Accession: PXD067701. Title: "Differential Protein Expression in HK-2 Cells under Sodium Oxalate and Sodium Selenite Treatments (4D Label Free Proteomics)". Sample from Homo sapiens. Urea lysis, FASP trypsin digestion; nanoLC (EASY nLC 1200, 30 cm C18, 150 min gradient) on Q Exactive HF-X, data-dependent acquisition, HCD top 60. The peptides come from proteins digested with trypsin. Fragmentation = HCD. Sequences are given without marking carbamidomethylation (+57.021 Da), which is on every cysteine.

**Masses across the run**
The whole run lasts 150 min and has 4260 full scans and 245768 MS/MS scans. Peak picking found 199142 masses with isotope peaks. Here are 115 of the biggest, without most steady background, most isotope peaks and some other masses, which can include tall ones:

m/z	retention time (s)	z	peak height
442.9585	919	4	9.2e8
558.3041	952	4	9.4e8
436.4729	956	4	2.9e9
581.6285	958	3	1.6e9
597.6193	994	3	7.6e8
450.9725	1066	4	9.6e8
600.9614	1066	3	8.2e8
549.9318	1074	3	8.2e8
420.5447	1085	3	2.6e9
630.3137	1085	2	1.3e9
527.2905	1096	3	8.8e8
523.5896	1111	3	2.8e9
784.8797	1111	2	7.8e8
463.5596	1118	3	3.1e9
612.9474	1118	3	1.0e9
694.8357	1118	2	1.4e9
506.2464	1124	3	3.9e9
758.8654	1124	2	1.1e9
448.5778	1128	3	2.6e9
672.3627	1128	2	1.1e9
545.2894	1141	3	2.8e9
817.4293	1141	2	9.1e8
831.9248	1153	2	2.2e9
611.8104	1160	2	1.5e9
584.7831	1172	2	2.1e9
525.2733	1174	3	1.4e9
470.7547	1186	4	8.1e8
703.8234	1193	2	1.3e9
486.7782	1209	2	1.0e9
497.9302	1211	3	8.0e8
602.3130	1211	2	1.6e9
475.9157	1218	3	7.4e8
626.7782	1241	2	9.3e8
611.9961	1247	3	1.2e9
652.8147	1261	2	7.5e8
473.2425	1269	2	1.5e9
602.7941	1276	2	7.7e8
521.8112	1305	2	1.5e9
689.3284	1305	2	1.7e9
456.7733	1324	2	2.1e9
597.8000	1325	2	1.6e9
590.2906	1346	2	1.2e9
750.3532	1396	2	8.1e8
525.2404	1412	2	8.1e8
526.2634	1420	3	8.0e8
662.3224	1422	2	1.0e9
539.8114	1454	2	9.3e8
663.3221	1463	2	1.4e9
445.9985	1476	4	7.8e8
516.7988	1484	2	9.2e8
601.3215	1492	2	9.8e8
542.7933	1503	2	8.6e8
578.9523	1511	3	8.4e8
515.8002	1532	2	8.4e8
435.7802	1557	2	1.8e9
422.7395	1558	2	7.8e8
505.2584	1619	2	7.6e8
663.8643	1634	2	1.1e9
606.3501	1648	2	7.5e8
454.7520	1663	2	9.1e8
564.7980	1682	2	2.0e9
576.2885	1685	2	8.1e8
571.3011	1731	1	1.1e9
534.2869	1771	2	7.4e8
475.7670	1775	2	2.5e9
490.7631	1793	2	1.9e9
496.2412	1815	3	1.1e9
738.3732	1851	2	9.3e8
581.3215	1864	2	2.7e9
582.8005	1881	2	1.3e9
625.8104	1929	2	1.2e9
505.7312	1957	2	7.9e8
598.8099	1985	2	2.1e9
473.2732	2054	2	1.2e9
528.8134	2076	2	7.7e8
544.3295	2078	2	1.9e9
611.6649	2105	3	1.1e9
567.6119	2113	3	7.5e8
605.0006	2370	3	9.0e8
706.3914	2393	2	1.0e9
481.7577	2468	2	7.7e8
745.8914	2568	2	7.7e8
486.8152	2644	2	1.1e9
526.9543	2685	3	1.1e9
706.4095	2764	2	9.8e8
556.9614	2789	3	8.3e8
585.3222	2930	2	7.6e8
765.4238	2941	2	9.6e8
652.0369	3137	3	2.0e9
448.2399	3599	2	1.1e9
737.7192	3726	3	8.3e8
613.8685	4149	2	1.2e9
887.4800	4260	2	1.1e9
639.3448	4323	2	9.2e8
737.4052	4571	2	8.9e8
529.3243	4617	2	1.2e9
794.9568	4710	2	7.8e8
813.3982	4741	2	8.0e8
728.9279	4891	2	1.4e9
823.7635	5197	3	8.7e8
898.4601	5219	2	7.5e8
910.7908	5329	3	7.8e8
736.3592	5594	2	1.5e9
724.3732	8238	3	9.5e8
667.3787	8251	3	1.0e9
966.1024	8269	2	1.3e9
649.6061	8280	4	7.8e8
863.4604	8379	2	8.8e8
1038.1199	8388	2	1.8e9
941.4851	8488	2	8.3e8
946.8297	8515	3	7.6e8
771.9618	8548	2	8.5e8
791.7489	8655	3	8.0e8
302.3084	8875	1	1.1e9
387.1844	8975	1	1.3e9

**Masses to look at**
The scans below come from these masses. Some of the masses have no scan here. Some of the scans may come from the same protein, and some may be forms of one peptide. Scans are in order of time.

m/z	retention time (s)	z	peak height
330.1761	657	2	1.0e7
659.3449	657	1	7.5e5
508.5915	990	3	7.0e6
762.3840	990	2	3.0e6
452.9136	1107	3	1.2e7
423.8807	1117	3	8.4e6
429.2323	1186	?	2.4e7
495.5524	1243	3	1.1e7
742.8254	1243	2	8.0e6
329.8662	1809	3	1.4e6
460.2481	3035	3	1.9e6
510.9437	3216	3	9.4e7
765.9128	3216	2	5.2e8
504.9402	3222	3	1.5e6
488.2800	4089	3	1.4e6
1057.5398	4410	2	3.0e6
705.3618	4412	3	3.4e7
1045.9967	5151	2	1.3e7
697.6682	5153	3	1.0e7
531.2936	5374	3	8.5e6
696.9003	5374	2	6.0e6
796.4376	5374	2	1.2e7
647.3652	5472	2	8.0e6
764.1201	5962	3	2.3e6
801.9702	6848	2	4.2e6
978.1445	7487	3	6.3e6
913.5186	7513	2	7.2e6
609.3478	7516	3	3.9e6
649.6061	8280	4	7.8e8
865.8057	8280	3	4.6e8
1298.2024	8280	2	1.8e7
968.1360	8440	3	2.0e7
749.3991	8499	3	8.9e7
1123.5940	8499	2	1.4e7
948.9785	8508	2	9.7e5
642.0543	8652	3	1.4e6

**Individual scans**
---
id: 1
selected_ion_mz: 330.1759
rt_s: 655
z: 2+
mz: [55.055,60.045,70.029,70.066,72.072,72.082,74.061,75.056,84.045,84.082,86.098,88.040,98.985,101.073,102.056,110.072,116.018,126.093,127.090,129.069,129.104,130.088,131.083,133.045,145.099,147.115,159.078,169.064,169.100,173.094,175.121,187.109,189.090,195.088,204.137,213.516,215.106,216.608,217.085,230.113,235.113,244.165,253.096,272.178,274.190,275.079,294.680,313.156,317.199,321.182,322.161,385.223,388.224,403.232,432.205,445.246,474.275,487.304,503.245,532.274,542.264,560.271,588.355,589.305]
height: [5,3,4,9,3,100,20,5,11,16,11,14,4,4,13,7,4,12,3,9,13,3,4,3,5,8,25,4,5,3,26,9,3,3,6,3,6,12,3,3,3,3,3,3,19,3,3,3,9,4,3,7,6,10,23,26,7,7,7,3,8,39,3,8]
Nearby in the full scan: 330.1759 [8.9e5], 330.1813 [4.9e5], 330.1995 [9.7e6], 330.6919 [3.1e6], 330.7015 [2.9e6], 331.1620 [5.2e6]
Putative peptide: VDGPSGK [0.98]
Source protein: Glyceraldehyde-3-phosphate dehydrogenase (GAPDH, P04406)
Marked peaks: S immonium 60.05; P immonium 70.07; V immonium 72.08; K-NH3 immonium 84.08; D immonium 88.04; y1-H2O 129.10; y1-NH3 130.09; y1 147.12; a2 187.11; y2 204.14; b2 215.11; y4 388.22; y5 445.25; y6-H2O 542.26; y6 560.27

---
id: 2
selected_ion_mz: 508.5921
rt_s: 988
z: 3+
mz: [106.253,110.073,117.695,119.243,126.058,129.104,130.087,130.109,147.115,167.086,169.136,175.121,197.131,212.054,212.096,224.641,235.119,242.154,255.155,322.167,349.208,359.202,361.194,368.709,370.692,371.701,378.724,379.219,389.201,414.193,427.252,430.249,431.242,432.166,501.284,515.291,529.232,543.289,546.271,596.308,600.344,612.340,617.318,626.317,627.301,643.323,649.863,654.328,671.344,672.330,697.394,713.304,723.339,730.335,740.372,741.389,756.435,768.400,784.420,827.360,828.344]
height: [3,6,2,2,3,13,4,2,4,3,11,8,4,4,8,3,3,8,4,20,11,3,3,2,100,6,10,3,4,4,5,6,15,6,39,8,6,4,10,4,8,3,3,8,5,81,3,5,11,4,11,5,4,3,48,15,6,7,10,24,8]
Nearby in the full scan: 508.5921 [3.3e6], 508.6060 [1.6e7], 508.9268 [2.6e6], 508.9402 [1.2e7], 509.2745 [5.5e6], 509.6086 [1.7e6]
Putative peptide: CRDPPSNPVAASPR [0.99]
Source protein: Zinc finger protein 280C (ZNF280C, Q8ND82)
Marked peaks: y1 175.12; y7++ 349.21; y3 359.20; y4 430.25; b3 432.17; y5 501.28; b4 529.23; y6 600.34; y7 697.39; b6 713.30; b7 827.36

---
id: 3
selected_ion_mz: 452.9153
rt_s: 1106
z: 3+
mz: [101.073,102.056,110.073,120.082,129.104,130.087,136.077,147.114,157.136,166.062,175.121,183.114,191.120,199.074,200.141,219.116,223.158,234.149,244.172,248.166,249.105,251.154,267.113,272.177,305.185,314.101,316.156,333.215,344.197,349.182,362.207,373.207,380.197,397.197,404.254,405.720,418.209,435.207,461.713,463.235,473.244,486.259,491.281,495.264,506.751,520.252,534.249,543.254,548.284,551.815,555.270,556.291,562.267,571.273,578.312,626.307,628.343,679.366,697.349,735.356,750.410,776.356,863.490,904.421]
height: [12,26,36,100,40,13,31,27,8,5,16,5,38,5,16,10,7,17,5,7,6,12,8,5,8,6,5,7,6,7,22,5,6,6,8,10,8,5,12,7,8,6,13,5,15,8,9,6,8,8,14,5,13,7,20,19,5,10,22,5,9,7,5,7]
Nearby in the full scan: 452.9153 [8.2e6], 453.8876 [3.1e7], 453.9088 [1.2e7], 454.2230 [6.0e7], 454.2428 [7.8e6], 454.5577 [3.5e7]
Putative peptide: NLEHIATSSAVSK [0.99]
Source protein: Vacuolar protein sorting-associated protein 35 (VPS35, Q96QK1)
Marked peaks: E immonium 102.06; H immonium 110.07; y1-H2O 129.10; y1-NH3 130.09; y1 147.11; a2 200.14; y2 234.15; y3 333.22; int. LEH 380.20; y4 404.25; y5 491.28; y11-H2O++ 556.29; y6 578.31; y7 679.37; y8 750.41; y9 863.49

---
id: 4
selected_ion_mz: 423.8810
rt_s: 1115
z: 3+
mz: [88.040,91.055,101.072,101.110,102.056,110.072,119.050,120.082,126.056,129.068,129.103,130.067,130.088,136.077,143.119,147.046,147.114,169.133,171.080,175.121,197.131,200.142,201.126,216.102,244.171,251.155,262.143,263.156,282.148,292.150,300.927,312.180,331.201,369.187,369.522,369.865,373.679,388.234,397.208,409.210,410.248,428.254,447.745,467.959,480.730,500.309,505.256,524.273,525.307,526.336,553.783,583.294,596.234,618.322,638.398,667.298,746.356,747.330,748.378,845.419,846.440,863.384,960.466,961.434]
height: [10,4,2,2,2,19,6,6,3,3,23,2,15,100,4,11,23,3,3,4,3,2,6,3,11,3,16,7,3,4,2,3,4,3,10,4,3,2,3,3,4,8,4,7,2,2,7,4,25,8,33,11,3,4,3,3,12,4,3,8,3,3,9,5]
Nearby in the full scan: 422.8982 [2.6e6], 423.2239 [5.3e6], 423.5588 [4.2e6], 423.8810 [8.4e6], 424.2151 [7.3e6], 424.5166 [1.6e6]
Putative peptide: YPDRVDYVDK [0.99]
Source protein: Vacuolar protein sorting-associated protein 35 (VPS35, Q96QK1)
Marked peaks: D immonium 88.04; K immonium 101.11; y1-H2O 129.10; y1-NH3 130.09; Y immonium 136.08; y1 147.11; y2 262.14; y9+++ 369.52; b6++ 373.68; y7++ 447.75; y8++ 505.26; y4 524.27; y9++ 553.78; int. PDRVD 583.29; b6 746.36

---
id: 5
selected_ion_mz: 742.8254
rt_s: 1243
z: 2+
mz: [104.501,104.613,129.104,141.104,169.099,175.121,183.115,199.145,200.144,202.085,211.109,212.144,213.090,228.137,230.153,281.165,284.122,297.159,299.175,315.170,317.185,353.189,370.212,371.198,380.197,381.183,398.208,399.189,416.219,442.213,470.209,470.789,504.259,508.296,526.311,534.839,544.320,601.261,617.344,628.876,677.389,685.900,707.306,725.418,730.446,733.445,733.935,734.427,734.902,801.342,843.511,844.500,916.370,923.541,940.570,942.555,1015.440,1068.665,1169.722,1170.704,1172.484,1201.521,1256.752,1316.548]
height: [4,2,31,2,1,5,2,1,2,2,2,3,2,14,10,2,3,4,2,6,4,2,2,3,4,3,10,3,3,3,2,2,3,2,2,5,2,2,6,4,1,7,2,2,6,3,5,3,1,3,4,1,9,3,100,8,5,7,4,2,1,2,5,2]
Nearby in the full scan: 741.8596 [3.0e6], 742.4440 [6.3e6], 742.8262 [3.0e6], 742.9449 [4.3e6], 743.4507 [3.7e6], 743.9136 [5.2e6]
Putative peptide: APDWVDAEECHR [0.90]
Source protein: Hepatocyte growth factor-regulated tyrosine kinase substrate (HGS, O14964)
Marked peaks: a2 141.10; b2 169.10; y1 175.12; a4 442.21; b4 470.21; y4 601.26; y11++ 707.31; y6 801.34; y7 916.37; y8 1015.44; y9 1201.52; y10 1316.55

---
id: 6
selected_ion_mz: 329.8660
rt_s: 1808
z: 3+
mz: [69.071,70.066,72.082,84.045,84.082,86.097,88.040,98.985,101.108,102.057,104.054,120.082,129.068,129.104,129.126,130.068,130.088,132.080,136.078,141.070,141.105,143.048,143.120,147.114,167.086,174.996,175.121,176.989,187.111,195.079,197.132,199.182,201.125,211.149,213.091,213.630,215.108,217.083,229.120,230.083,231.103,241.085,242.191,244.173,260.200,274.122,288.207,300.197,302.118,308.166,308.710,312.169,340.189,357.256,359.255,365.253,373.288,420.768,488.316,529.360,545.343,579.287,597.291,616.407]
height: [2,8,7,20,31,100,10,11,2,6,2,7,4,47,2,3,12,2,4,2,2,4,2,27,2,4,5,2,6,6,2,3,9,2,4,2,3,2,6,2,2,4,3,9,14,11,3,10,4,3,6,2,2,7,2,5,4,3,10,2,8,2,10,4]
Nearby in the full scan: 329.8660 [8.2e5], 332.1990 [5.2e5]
Putative peptide: EELKDLLK [0.99]
Source protein: Hepatocyte growth factor-regulated tyrosine kinase substrate (HGS, O14964)
Marked peaks: E-H2O immonium 84.05; K-NH3 immonium 84.08; L/I immonium 86.10; D immonium 88.04; K immonium 101.11; a1 102.06; y1-H2O 129.10; y1-NH3 130.09; y1 147.11; int. DL-CO 201.13; int. DL 229.12; a2 231.10; b2-H2O 241.09; y2-H2O 242.19; y2 260.20; y5-NH3++ 300.20; y5++ 308.71; y6++ 365.25; y3 373.29; y7-H2O++ 420.77; y4 488.32; b5-H2O 597.29; y5 616.41

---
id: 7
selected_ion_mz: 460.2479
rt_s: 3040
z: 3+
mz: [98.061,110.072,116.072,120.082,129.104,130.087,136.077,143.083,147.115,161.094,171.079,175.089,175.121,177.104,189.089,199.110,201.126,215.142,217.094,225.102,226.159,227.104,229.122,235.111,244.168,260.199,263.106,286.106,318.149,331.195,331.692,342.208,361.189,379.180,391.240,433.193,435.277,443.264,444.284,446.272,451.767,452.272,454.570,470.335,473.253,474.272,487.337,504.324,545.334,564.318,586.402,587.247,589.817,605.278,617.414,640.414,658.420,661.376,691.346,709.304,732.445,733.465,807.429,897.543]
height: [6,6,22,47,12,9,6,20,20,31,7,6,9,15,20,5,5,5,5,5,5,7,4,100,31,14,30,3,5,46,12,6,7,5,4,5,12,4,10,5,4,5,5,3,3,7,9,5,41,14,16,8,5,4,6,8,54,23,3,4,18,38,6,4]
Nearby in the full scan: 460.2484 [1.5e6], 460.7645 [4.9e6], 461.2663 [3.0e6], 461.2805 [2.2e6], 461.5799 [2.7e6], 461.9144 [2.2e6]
Putative peptide: EPHSPGIPEIFR [0.80]; none of these [0.20]
Source protein: Zinc finger protein 280C (ZNF280C, Q8ND82), if the peptide is right
Marked peaks: H immonium 110.07; F immonium 120.08; y1 175.12; a2 199.11; b4-H2O++ 217.09; b2 227.10; y5++ 331.20; b4-H2O 433.19; y3 435.28; prec-NH3+++ 454.57; y4 564.32; b6 605.28; y5 661.38

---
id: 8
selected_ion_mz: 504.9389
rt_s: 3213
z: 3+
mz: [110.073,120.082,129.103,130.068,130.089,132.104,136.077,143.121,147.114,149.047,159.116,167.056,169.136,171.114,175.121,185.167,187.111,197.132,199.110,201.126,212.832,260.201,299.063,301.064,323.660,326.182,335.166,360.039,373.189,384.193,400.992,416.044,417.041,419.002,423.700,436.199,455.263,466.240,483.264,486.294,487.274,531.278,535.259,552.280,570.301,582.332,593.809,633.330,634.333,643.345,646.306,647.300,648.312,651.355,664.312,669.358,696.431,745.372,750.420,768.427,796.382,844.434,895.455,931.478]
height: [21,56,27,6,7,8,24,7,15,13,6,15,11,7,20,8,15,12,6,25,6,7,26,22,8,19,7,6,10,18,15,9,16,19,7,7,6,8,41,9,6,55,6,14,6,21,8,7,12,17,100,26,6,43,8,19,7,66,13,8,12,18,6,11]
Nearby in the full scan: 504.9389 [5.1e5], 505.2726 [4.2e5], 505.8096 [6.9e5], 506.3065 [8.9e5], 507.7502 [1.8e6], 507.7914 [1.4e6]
Putative peptide: VPTANVSVVDLT[Dehydrated]CR [0.55]; VPTANVSVVD[Dehydrated]LTCR [0.15]; none of these [0.30]
Same sequence; the site is what is uncertain.
Source protein: Glyceraldehyde-3-phosphate dehydrogenase (GAPDH, P04406), if the peptide is right
Marked peaks, taking the likeliest candidate: a2 169.14; int. PT-CO 171.11; y1 175.12; int. VS 187.11; b2 197.13; int. PT 199.11; y5++ 323.66; y6++ 373.19; int. PTAN 384.19; a5 455.26; y8++ 466.24; b5 483.26; y4 531.28; b6 582.33; y5 646.31; b7-H2O 651.36; b7 669.36; y6 745.37; b8-H2O 750.42; b8 768.43; y7 844.43; y8 931.48

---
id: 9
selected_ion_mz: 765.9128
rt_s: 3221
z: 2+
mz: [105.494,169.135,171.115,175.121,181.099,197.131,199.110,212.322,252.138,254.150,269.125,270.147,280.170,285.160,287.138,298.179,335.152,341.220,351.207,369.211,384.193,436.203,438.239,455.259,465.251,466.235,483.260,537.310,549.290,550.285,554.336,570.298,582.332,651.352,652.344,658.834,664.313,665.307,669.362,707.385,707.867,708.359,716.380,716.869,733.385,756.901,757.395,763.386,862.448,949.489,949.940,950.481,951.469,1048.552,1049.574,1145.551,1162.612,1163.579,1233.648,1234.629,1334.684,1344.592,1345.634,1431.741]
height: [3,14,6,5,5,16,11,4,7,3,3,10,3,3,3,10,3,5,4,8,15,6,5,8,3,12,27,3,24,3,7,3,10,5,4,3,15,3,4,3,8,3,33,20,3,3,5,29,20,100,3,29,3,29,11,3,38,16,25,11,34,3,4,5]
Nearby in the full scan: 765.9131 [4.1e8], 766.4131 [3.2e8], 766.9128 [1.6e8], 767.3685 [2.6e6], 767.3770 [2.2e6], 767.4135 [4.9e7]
Putative peptide: VPTANVSVVDLTCR [0.99]
Source protein: Glyceraldehyde-3-phosphate dehydrogenase (GAPDH, P04406)
Marked peaks: a2 169.14; int. PT-CO 171.12; y1 175.12; int. PT-H2O 181.10; b2 197.13; int. PT 199.11; int. PTA-H2O 252.14; int. TAN-H2O 269.13; int. PTA 270.15; b3-H2O 280.17; int. ANV 285.16; int. TAN 287.14; b3 298.18; y2 335.15; a4 341.22; b4-H2O 351.21; b4 369.21; int. PTAN 384.19; y3 436.20; b5-H2O 465.25; b5-NH3 466.24; b5 483.26; y4 549.29; a6 554.34; int. PTANVS 570.30; b6 582.33; b7-H2O 651.35; b7-NH3 652.34; y12-H2O++ 658.83; y5 664.31; b7 669.36; y13-NH3++ 707.87; y13++ 716.38; prec-H2O++ 756.90; prec-NH3++ 757.40; y6 763.39; y7 862.45; y8 949.49; y9 1048.55; y10 1162.61; y11 1233.65; y12 1334.68; y13 1431.74

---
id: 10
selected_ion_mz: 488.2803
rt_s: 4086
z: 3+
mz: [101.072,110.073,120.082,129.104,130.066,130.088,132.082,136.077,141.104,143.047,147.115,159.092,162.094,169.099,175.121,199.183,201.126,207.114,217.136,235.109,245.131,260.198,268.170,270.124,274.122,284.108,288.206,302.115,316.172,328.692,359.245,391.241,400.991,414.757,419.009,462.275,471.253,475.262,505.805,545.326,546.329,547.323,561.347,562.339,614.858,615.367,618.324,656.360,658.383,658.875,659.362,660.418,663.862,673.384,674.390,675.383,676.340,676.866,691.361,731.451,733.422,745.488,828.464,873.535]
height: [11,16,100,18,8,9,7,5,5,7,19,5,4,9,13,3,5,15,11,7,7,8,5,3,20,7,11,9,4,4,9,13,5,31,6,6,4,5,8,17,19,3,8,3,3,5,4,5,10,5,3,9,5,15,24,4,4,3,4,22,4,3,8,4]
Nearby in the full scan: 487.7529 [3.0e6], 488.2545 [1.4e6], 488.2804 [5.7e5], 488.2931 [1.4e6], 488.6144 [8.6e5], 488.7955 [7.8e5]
Putative peptide: FSFAHQTISALIK [0.90]
Source protein: Vacuolar protein sorting-associated protein 35 (VPS35, Q96QK1)
Marked peaks: Q immonium 101.07; H immonium 110.07; F immonium 120.08; y1-H2O 129.10; y1-NH3 130.09; y1 147.12; a2 207.11; b2 235.11; y2 260.20; y9++ 505.81; y11++ 614.86; y12++ 658.38; y7 745.49; y8 873.54

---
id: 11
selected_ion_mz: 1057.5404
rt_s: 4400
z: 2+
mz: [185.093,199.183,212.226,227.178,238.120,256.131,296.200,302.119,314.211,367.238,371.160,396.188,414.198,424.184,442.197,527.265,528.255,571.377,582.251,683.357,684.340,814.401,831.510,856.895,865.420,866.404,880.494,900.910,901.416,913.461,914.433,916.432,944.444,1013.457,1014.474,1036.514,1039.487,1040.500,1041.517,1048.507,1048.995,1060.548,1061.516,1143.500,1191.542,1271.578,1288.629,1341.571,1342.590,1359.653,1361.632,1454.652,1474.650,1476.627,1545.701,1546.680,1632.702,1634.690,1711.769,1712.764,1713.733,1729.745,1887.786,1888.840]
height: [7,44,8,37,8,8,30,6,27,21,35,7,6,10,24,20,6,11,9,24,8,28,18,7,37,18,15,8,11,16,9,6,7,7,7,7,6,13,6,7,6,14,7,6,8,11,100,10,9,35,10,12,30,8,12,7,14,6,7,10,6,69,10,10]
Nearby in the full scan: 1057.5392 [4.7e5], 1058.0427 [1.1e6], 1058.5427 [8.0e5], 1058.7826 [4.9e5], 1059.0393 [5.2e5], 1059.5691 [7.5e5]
Putative peptide: IISAPSADAPMFVMGVNHEK [0.99]
Source protein: Glyceraldehyde-3-phosphate dehydrogenase (GAPDH, P04406)
Marked peaks: int. PS 185.09; a2 199.18; b2 227.18; int. SAP-H2O 238.12; int. SAP 256.13; b3-H2O 296.20; b3 314.21; b4-H2O 367.24; int. PSAD 371.16; y3-NH3 396.19; int. PSADA 442.20; y4 527.27; y6 683.36; y7 814.40; y16-NH3++ 856.90; y16++ 865.42; y17++ 900.91; y17++ isotope 901.42; y8 913.46; y18++ 944.44; b11-H2O 1036.51; prec-H2O++ 1048.51; prec-NH3++ 1049.00; y9 1060.55; y10 1191.54; y11-NH3 1271.58; y11 1288.63; y12 1359.65; y14 1545.70; y16-H2O 1711.77; y16-NH3 1712.76

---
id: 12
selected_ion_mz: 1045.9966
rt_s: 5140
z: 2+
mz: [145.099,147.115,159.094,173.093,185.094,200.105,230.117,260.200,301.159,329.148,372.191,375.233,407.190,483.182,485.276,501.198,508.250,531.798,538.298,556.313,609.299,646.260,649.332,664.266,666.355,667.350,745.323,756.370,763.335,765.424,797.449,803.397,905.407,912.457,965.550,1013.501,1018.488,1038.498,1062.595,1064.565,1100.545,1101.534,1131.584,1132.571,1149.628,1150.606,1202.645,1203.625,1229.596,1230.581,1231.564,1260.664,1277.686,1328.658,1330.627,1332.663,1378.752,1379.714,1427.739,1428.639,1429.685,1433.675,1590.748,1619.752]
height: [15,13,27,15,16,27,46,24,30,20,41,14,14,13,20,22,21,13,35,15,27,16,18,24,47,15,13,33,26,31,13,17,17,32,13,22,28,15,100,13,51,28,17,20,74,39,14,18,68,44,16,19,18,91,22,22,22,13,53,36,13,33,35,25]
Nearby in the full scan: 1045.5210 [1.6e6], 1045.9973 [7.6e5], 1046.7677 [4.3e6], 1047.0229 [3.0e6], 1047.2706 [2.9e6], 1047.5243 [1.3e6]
Putative peptide: GDAGAEYVVESTGVFTTMEK [0.99]
Source protein: Glyceraldehyde-3-phosphate dehydrogenase (GAPDH, P04406)
Marked peaks: y1 147.12; int. AGA 200.11; int. AGAE 329.15; b6-H2O 483.18; b6 501.20; y4 508.25; y5 609.30; b7-H2O 646.26; b7 664.27; b8-H2O 745.32; y6 756.37; b8 763.34; y8 912.46; y9 1013.50; y10 1100.55; y11 1229.60; y12 1328.66; y13 1427.74

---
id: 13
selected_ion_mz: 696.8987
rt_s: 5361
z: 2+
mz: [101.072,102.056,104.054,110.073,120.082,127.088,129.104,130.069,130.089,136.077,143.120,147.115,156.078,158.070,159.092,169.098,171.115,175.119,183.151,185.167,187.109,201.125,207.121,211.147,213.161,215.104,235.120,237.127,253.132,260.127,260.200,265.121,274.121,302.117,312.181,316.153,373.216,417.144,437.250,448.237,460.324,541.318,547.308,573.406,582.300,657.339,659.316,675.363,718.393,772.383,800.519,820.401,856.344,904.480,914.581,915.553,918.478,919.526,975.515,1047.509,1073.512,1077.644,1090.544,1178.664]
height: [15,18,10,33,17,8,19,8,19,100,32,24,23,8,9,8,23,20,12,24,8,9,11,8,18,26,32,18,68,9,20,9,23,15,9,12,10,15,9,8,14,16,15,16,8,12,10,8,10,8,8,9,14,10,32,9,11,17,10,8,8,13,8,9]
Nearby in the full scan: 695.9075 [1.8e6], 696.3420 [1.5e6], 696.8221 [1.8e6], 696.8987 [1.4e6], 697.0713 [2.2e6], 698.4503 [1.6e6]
Putative peptide: VDTYNNILTVLK [0.99]
Source protein: Vacuolar protein sorting-associated protein 35 (VPS35, Q96QK1)
Marked peaks: y1-H2O 129.10; y1-NH3 130.09; Y immonium 136.08; y1 147.12; a2 187.11; b2 215.10; y2 260.20; b3 316.15; y4 460.32; y5 573.41; y7 800.52; b7 820.40; y8 914.58; y9 1077.64; y10 1178.66

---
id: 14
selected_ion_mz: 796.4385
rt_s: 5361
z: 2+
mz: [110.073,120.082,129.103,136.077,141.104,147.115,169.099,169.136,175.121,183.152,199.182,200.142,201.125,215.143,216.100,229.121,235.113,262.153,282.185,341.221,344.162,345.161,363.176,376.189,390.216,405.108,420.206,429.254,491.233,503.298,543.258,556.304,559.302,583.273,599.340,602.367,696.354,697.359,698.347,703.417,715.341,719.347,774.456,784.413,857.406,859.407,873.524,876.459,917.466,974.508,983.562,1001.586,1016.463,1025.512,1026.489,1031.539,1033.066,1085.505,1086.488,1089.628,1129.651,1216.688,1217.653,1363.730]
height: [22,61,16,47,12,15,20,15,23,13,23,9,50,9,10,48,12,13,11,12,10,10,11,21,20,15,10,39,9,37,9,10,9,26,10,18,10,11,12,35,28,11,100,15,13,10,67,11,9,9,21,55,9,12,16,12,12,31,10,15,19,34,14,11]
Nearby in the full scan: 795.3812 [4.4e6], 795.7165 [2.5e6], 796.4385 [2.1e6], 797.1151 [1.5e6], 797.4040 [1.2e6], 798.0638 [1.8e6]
Putative peptide: DIFSQQVATVIQSR [0.99]
Source protein: Vacuolar protein sorting-associated protein 35 (VPS35, Q96QK1)
Marked peaks: F immonium 120.08; y1 175.12; a2 201.13; int. SQ 216.10; b2 229.12; y2 262.15; int. VIQ 341.22; int. SQQ 344.16; b3 376.19; y3 390.22; int. FSQQ 491.23; y4 503.30; y5 602.37; y6 703.42; b6 719.35; y7 774.46; y8 873.52; y9-H2O 983.56; y9 1001.59; y10 1129.65; y11 1216.69; y12 1363.73

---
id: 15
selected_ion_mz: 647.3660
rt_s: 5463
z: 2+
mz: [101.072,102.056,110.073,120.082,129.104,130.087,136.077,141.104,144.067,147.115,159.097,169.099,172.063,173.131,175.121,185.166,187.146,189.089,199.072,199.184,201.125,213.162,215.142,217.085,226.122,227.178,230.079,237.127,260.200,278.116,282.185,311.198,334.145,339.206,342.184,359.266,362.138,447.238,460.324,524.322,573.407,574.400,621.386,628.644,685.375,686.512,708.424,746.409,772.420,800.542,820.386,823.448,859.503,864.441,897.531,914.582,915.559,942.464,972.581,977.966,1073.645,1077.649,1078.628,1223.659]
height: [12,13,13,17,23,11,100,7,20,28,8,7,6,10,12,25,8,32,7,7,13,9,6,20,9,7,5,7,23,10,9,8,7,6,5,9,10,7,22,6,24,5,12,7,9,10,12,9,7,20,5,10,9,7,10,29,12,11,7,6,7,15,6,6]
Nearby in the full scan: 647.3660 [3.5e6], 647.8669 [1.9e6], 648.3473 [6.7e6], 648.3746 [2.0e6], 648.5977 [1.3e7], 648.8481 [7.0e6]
Relative to scan 13, the neutral mass is about 99.07 Da lighter. Recurring here: scan 13's y1, y2, y4, y5, y8 and y9. Moved by the same mass: scan 13's b3 to 217.09 (b2 here).
Putative peptide: DTYNNILTVLK [0.99]
Source protein: Vacuolar protein sorting-associated protein 35 (VPS35, Q96QK1)
Marked peaks: y1-H2O 129.10; y1-NH3 130.09; Y immonium 136.08; y1 147.12; a2 189.09; b2-H2O 199.07; b2 217.09; y2 260.20; int. NNI 342.18; y3 359.27; b3-H2O 362.14; y4 460.32; y5 573.41; y7 800.54; y8 914.58; y9 1077.65

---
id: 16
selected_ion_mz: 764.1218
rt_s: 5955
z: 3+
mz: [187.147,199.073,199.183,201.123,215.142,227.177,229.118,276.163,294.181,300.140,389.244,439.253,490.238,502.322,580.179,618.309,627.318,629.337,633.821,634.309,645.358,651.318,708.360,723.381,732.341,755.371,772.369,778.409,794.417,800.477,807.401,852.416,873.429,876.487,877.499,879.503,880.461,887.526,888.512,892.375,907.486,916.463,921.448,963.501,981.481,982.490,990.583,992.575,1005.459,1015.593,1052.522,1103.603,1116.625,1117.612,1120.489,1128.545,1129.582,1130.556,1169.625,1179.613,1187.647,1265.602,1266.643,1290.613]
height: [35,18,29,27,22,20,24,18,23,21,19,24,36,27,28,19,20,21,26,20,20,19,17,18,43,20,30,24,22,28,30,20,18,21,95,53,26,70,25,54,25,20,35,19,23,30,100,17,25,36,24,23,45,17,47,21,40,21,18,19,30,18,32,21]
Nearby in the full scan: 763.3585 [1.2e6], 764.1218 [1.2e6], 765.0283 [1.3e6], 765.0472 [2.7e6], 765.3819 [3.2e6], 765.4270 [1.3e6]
Putative peptide: IISQHQAVIIATQSAQVLLEK [0.99]
Source protein: Dystonin (DST, Q03001)
Marked peaks: a2 199.18; b2 227.18; y3 389.24; b8++ 439.25; y4 502.32; b7 778.41; y7 800.48; b8 877.50; y8 887.53; b9 990.58; y9 1015.59; y10 1116.63; y11 1187.65
Likely interfering peptide: ITSLTEVVCGLDLCNQGNSGR (3+), giving b2 215.14; y5 490.24; y7 732.34; y8 892.38; y9 1005.46; y10 1120.49

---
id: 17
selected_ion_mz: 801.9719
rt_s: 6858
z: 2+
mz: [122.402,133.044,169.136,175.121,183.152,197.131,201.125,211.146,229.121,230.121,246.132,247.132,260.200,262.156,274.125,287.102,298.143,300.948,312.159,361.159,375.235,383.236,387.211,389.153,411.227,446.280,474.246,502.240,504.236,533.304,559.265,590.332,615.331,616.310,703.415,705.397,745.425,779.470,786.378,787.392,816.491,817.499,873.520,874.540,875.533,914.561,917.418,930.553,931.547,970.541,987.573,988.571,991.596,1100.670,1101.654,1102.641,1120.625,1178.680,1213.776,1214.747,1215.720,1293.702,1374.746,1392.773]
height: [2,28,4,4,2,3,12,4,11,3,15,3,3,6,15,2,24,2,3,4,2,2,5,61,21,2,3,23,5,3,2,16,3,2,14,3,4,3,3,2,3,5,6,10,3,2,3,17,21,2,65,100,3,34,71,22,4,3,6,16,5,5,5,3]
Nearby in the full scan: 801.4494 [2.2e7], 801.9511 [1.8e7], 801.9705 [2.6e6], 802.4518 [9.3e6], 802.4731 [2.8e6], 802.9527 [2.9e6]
Against scan 13, the neutral mass is about 210.15 Da heavier. Recurring here: that scan's y2, y8 and y10.
Putative peptide: IPVDTYNNILTVLK [0.90]
Source protein: Vacuolar protein sorting-associated protein 35 (VPS35, Q96QK1)
Marked peaks: a2 183.15; b2 211.15; y2 260.20; y13++ 745.43; b7-NH3 786.38; y8 914.56; b8 917.42; y10 1178.68; y11 1293.70; y12-H2O 1374.75; y12 1392.77

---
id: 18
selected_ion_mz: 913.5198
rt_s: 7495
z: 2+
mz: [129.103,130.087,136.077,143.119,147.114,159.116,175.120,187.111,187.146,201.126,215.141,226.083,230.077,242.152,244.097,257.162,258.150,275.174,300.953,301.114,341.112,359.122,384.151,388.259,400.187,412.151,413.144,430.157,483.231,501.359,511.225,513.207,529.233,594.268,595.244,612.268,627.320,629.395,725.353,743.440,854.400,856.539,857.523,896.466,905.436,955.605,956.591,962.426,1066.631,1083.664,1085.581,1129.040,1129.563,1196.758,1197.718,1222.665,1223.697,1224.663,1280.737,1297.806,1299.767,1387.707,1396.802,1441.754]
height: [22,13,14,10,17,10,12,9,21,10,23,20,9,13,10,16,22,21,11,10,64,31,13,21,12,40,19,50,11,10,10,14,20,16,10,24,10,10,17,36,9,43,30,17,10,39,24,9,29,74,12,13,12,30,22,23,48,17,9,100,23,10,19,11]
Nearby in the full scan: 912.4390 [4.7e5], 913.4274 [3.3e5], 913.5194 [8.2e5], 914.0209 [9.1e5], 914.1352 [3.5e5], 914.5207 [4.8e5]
Putative peptide: ENDAVTIQVLNQLIQK [0.99]
Source protein: Vacuolar protein sorting-associated protein 35 (VPS35, Q96QK1)
Marked peaks: y1-H2O 129.10; y1-NH3 130.09; y1 147.11; int. TI-CO 187.15; int. VT 201.13; int. TI 215.14; b2-H2O 226.08; int. IQ 242.15; b2 244.10; y2-H2O 257.16; y2-NH3 258.15; y2 275.17; b3-H2O 341.11; b3 359.12; y3 388.26; int. NDAV 400.19; b4-H2O 412.15; b4 430.16; b5-H2O 511.23; b5 529.23; b6-H2O 612.27; y5 629.40; b7-H2O 725.35; y6 743.44; b8-NH3 854.40; y7 856.54; y8 955.61; y9-NH3 1066.63; y9 1083.66; y10 1196.76; y11-NH3 1280.74; y11 1297.81

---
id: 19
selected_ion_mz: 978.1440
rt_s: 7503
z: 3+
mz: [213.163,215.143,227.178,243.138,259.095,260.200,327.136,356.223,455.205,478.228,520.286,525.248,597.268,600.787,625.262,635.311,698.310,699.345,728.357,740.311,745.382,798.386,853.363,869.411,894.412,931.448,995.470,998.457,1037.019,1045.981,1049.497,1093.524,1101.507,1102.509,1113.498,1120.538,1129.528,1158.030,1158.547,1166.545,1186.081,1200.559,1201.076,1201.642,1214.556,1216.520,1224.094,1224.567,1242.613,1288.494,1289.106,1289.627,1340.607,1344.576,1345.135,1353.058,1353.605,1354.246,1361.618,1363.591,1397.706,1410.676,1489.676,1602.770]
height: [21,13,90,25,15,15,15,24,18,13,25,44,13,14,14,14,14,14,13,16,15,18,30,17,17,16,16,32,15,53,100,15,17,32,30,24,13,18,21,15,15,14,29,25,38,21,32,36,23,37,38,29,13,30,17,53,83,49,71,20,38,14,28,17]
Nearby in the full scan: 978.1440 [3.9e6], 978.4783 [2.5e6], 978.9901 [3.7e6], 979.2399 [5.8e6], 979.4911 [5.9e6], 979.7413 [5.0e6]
Putative peptide: SGGAVLNGEGTATNTEEFWANKGLTS[Phospho]IK [0.30]; SGGAVLNGEGTATNTEEFWANKGLT[Phospho]SIK [0.10]; none of these [0.60]
Same sequence; the site is what is uncertain.
Source protein: Dystonin (DST, Q03001), if the peptide is right
Marked peaks, taking the likeliest candidate: y2 260.20; y12-H2O++ 728.36; y17++ 995.47; y18++ 1045.98; y21-H2O++ 1158.55; y22++ 1224.57; y13 1602.77

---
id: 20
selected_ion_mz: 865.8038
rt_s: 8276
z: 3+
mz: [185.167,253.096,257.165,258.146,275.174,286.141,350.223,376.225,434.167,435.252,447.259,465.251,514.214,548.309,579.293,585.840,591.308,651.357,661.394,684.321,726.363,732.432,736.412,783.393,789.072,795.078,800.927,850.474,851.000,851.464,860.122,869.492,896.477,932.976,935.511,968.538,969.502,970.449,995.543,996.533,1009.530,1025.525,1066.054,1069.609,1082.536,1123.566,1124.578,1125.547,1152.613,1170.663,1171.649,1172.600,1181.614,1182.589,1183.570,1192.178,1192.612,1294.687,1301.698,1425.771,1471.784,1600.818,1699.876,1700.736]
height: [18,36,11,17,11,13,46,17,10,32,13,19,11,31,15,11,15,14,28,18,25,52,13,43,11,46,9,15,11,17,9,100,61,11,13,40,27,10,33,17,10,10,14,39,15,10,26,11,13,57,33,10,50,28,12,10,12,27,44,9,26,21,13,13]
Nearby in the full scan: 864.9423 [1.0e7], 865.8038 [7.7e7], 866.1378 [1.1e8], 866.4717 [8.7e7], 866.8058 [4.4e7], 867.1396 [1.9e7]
Putative peptide: VIHDNFGIVEGLMTTVHAITATQK [0.99]
Source protein: Glyceraldehyde-3-phosphate dehydrogenase (GAPDH, P04406)
Marked peaks: a2 185.17; int. HD 253.10; y2-H2O 257.17; y2-NH3 258.15; y2 275.17; int. VEG 286.14; b3 350.22; y3 376.23; y8++ 435.25; y4 447.26; b4 465.25; y5 548.31; b5 579.29; y11++ 585.84; b11++ 591.31; y12++ 651.36; y6 661.39; b6 726.36; y7 732.43; y14++ 736.41; b7 783.39; y22+++ 795.08; y15++ 800.93; y16++ 850.47; y8-H2O 851.46; prec-NH3+++ 860.12; y8 869.49; b8 896.48; y18++ 935.51; b9 995.54; y20++ 1066.05; y10 1069.61; y21++ 1123.57; b10 1124.58; b22-NH3++ 1152.61; y11 1170.66; b11 1181.61; b12 1294.69; y12 1301.70; y14 1471.78; y15 1600.82

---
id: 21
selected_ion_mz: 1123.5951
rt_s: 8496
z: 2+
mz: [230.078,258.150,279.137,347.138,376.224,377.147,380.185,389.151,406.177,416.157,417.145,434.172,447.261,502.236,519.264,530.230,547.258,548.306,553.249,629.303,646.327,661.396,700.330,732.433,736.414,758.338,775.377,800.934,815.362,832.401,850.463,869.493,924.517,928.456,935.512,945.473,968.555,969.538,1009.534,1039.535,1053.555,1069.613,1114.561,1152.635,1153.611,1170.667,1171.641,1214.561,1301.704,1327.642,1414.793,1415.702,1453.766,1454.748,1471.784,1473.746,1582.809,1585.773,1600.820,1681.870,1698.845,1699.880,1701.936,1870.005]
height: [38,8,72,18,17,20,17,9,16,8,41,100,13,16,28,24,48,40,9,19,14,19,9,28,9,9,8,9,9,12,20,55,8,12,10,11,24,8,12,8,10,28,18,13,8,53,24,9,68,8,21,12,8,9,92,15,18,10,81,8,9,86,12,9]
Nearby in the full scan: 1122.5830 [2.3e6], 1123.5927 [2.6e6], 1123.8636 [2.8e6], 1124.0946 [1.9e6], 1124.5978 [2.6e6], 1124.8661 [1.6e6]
Relative to scan 20, the neutral mass is about 349.21 Da lighter. The peaks in common include scan 20's y11, y12, y14, y14++, y15, y15++, y16++ and y18++. Moved by the same mass: scan 20's b5 to 230.08 (b2 here), b6 to 377.15 (b3 here), b7 to 434.17 (b4 here), b8 to 547.26 (b5 here), b9 to 646.33 (b6 here).
Putative peptide: DNFGIVEGLMTTVHAITATQK [0.99]
Source protein: Glyceraldehyde-3-phosphate dehydrogenase (GAPDH, P04406)
Marked peaks: b2 230.08; y2-NH3 258.15; y3 376.22; b3 377.15; a4 406.18; b4-H2O 416.16; b4-NH3 417.15; b4 434.17; y4 447.26; a5 519.26; b5-NH3 530.23; b5 547.26; y5 548.31; b6-NH3 629.30; b6 646.33; y6 661.40; y7 732.43; y14++ 736.41; b7-NH3 758.34; b7 775.38; y15++ 800.93; b8-NH3 815.36; b8 832.40; y16++ 850.46; y8 869.49; b9-NH3 928.46; y18++ 935.51; b9 945.47; y9 968.56; y10 1069.61; prec-H2O++ 1114.56; y11-H2O 1152.64; y11-NH3 1153.61; y11 1170.67; y12 1301.70; y13 1414.79; y14-H2O 1453.77; y14-NH3 1454.75; y14 1471.78; y15-H2O 1582.81; b15 1585.77; y15 1600.82; y16-H2O 1681.87; b16 1698.85; y16 1699.88; y18 1870.01

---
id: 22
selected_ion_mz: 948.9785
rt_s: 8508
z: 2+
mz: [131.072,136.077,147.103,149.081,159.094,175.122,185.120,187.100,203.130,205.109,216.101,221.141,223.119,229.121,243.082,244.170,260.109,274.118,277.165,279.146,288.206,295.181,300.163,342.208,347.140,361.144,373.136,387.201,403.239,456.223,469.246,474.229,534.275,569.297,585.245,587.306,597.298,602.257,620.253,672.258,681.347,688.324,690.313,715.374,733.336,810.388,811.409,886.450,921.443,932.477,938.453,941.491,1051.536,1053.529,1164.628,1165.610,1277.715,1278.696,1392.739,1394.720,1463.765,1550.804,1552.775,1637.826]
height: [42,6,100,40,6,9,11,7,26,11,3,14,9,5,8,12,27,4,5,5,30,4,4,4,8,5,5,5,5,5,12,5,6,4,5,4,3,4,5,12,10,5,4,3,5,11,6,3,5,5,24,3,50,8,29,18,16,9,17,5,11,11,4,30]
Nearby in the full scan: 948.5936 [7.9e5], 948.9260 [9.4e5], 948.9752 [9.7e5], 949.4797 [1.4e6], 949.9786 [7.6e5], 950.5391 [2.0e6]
Putative peptide: MQSSADLIIQEFMDLR [0.99]
Source protein: Dystonin (DST, Q03001)
Marked peaks: y1 175.12; b2-NH3 243.08; b2 260.11; y2 288.21; int. DLI 342.21; b3 347.14; y3 403.24; y4 534.28; b6 620.25; y5 681.35; b7 733.34; y6 810.39; y7 938.45; b9-H2O 941.49; y8 1051.54; y9 1164.63; y10 1277.72; y11 1392.74; y12 1463.77; y13 1550.80; y14 1637.83

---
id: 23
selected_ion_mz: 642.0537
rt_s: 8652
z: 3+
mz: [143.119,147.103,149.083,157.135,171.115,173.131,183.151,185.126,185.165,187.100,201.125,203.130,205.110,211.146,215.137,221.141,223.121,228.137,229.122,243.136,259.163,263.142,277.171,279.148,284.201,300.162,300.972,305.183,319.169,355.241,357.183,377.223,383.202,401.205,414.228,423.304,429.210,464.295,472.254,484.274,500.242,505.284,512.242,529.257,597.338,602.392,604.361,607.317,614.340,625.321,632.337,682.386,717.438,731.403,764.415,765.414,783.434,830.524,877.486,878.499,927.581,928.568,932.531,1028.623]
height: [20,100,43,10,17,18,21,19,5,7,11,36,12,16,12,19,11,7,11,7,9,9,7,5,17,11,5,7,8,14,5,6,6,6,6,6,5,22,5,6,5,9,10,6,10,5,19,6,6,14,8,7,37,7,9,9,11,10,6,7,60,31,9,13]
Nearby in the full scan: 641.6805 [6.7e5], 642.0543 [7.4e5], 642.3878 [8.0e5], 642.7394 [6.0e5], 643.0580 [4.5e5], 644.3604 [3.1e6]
Putative peptide: GLLALEGELTPILVQMVK [0.99]
Source protein: Inositol hexakisphosphate and diphosphoinositol-pentakisphosphate kinase 1 (PPIP5K1, Q6PFW1) (or a close relative)
Marked peaks: a2 143.12; b2 171.12; b3 284.20; b4 355.24; y3 377.22; int. GELT 401.21; y8++ 464.30; y4 505.28; y5 604.36; y6 717.44; b8-H2O 765.41; b8 783.43; y7 830.52; b9-H2O 878.50; y8 927.58; y9 1028.62

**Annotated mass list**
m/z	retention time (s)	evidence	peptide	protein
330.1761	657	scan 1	VDGPSGK	GAPDH
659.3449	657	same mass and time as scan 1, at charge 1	VDGPSGK	GAPDH
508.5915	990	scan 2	CRDPPSNPVAASPR	ZNF280C
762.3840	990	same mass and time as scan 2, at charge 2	CRDPPSNPVAASPR	ZNF280C
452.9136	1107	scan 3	NLEHIATSSAVSK	VPS35
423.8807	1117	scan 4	YPDRVDYVDK	VPS35
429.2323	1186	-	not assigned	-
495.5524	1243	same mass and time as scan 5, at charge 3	APDWVDAEECHR	HGS
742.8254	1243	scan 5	APDWVDAEECHR	HGS
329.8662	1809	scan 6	EELKDLLK	HGS
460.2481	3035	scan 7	EPHSPGIPEIFR (uncertain)	ZNF280C, if the peptide is right
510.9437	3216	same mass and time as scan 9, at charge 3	VPTANVSVVDLTCR	GAPDH
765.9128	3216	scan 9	VPTANVSVVDLTCR	GAPDH
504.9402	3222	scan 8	VPTANVSVVDLT[Dehydrated]CR (uncertain)	GAPDH, if the peptide is right
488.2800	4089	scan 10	FSFAHQTISALIK	VPS35
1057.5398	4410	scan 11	IISAPSADAPMFVMGVNHEK	GAPDH
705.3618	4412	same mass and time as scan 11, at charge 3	IISAPSADAPMFVMGVNHEK	GAPDH
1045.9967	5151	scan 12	GDAGAEYVVESTGVFTTMEK	GAPDH
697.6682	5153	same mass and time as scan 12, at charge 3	GDAGAEYVVESTGVFTTMEK	GAPDH
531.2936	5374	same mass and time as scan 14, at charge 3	DIFSQQVATVIQSR	VPS35
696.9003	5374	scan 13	VDTYNNILTVLK	VPS35
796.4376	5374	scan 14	DIFSQQVATVIQSR	VPS35
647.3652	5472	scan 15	DTYNNILTVLK	VPS35
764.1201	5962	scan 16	IISQHQAVIIATQSAQVLLEK	DST
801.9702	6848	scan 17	IPVDTYNNILTVLK	VPS35
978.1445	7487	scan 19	SGGAVLNGEGTATNTEEFWANKGLTS[Phospho]IK (only a guess)	DST, if the peptide is right
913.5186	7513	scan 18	ENDAVTIQVLNQLIQK	VPS35
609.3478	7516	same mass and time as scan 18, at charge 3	ENDAVTIQVLNQLIQK	VPS35
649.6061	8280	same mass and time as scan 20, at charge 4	VIHDNFGIVEGLMTTVHAITATQK	GAPDH
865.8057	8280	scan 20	VIHDNFGIVEGLMTTVHAITATQK	GAPDH
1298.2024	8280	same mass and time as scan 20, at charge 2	VIHDNFGIVEGLMTTVHAITATQK	GAPDH
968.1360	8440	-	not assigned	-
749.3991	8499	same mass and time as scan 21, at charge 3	DNFGIVEGLMTTVHAITATQK	GAPDH
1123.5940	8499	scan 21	DNFGIVEGLMTTVHAITATQK	GAPDH
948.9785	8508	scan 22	MQSSADLIIQEFMDLR	DST
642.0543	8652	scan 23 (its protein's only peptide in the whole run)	GLLALEGELTPILVQMVK	PPIP5K1 (or a close relative) (rests on one peptide)

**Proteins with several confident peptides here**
- Scans 1, 9, 11, 12, 20 and 21: 6 peptides of Glyceraldehyde-3-phosphate dehydrogenase (GAPDH, P04406). These scans cover residues 88-107, 120-139, 163-186, 188-194 and 235-248 of its 335 residues. Scan 8 may belong here too.
- Scans 3, 4, 10, 13, 14, 15, 17 and 18: 8 peptides of Vacuolar protein sorting-associated protein 35 (VPS35, Q96QK1). These scans cover residues 326-339, 362-371, 384-396, 404-417, 561-573 and 734-749 of its 796 residues.
- Scans 5 and 6: 2 peptides of Hepatocyte growth factor-regulated tyrosine kinase substrate (HGS, O14964). These scans cover residues 90-97 and 157-168 of its 777 residues.
- Scans 16 and 22: 2 peptides of Dystonin (DST, Q03001). These scans cover residues 1389-1404 and 3860-3880 of its 7570 residues. Scan 19 may belong here too.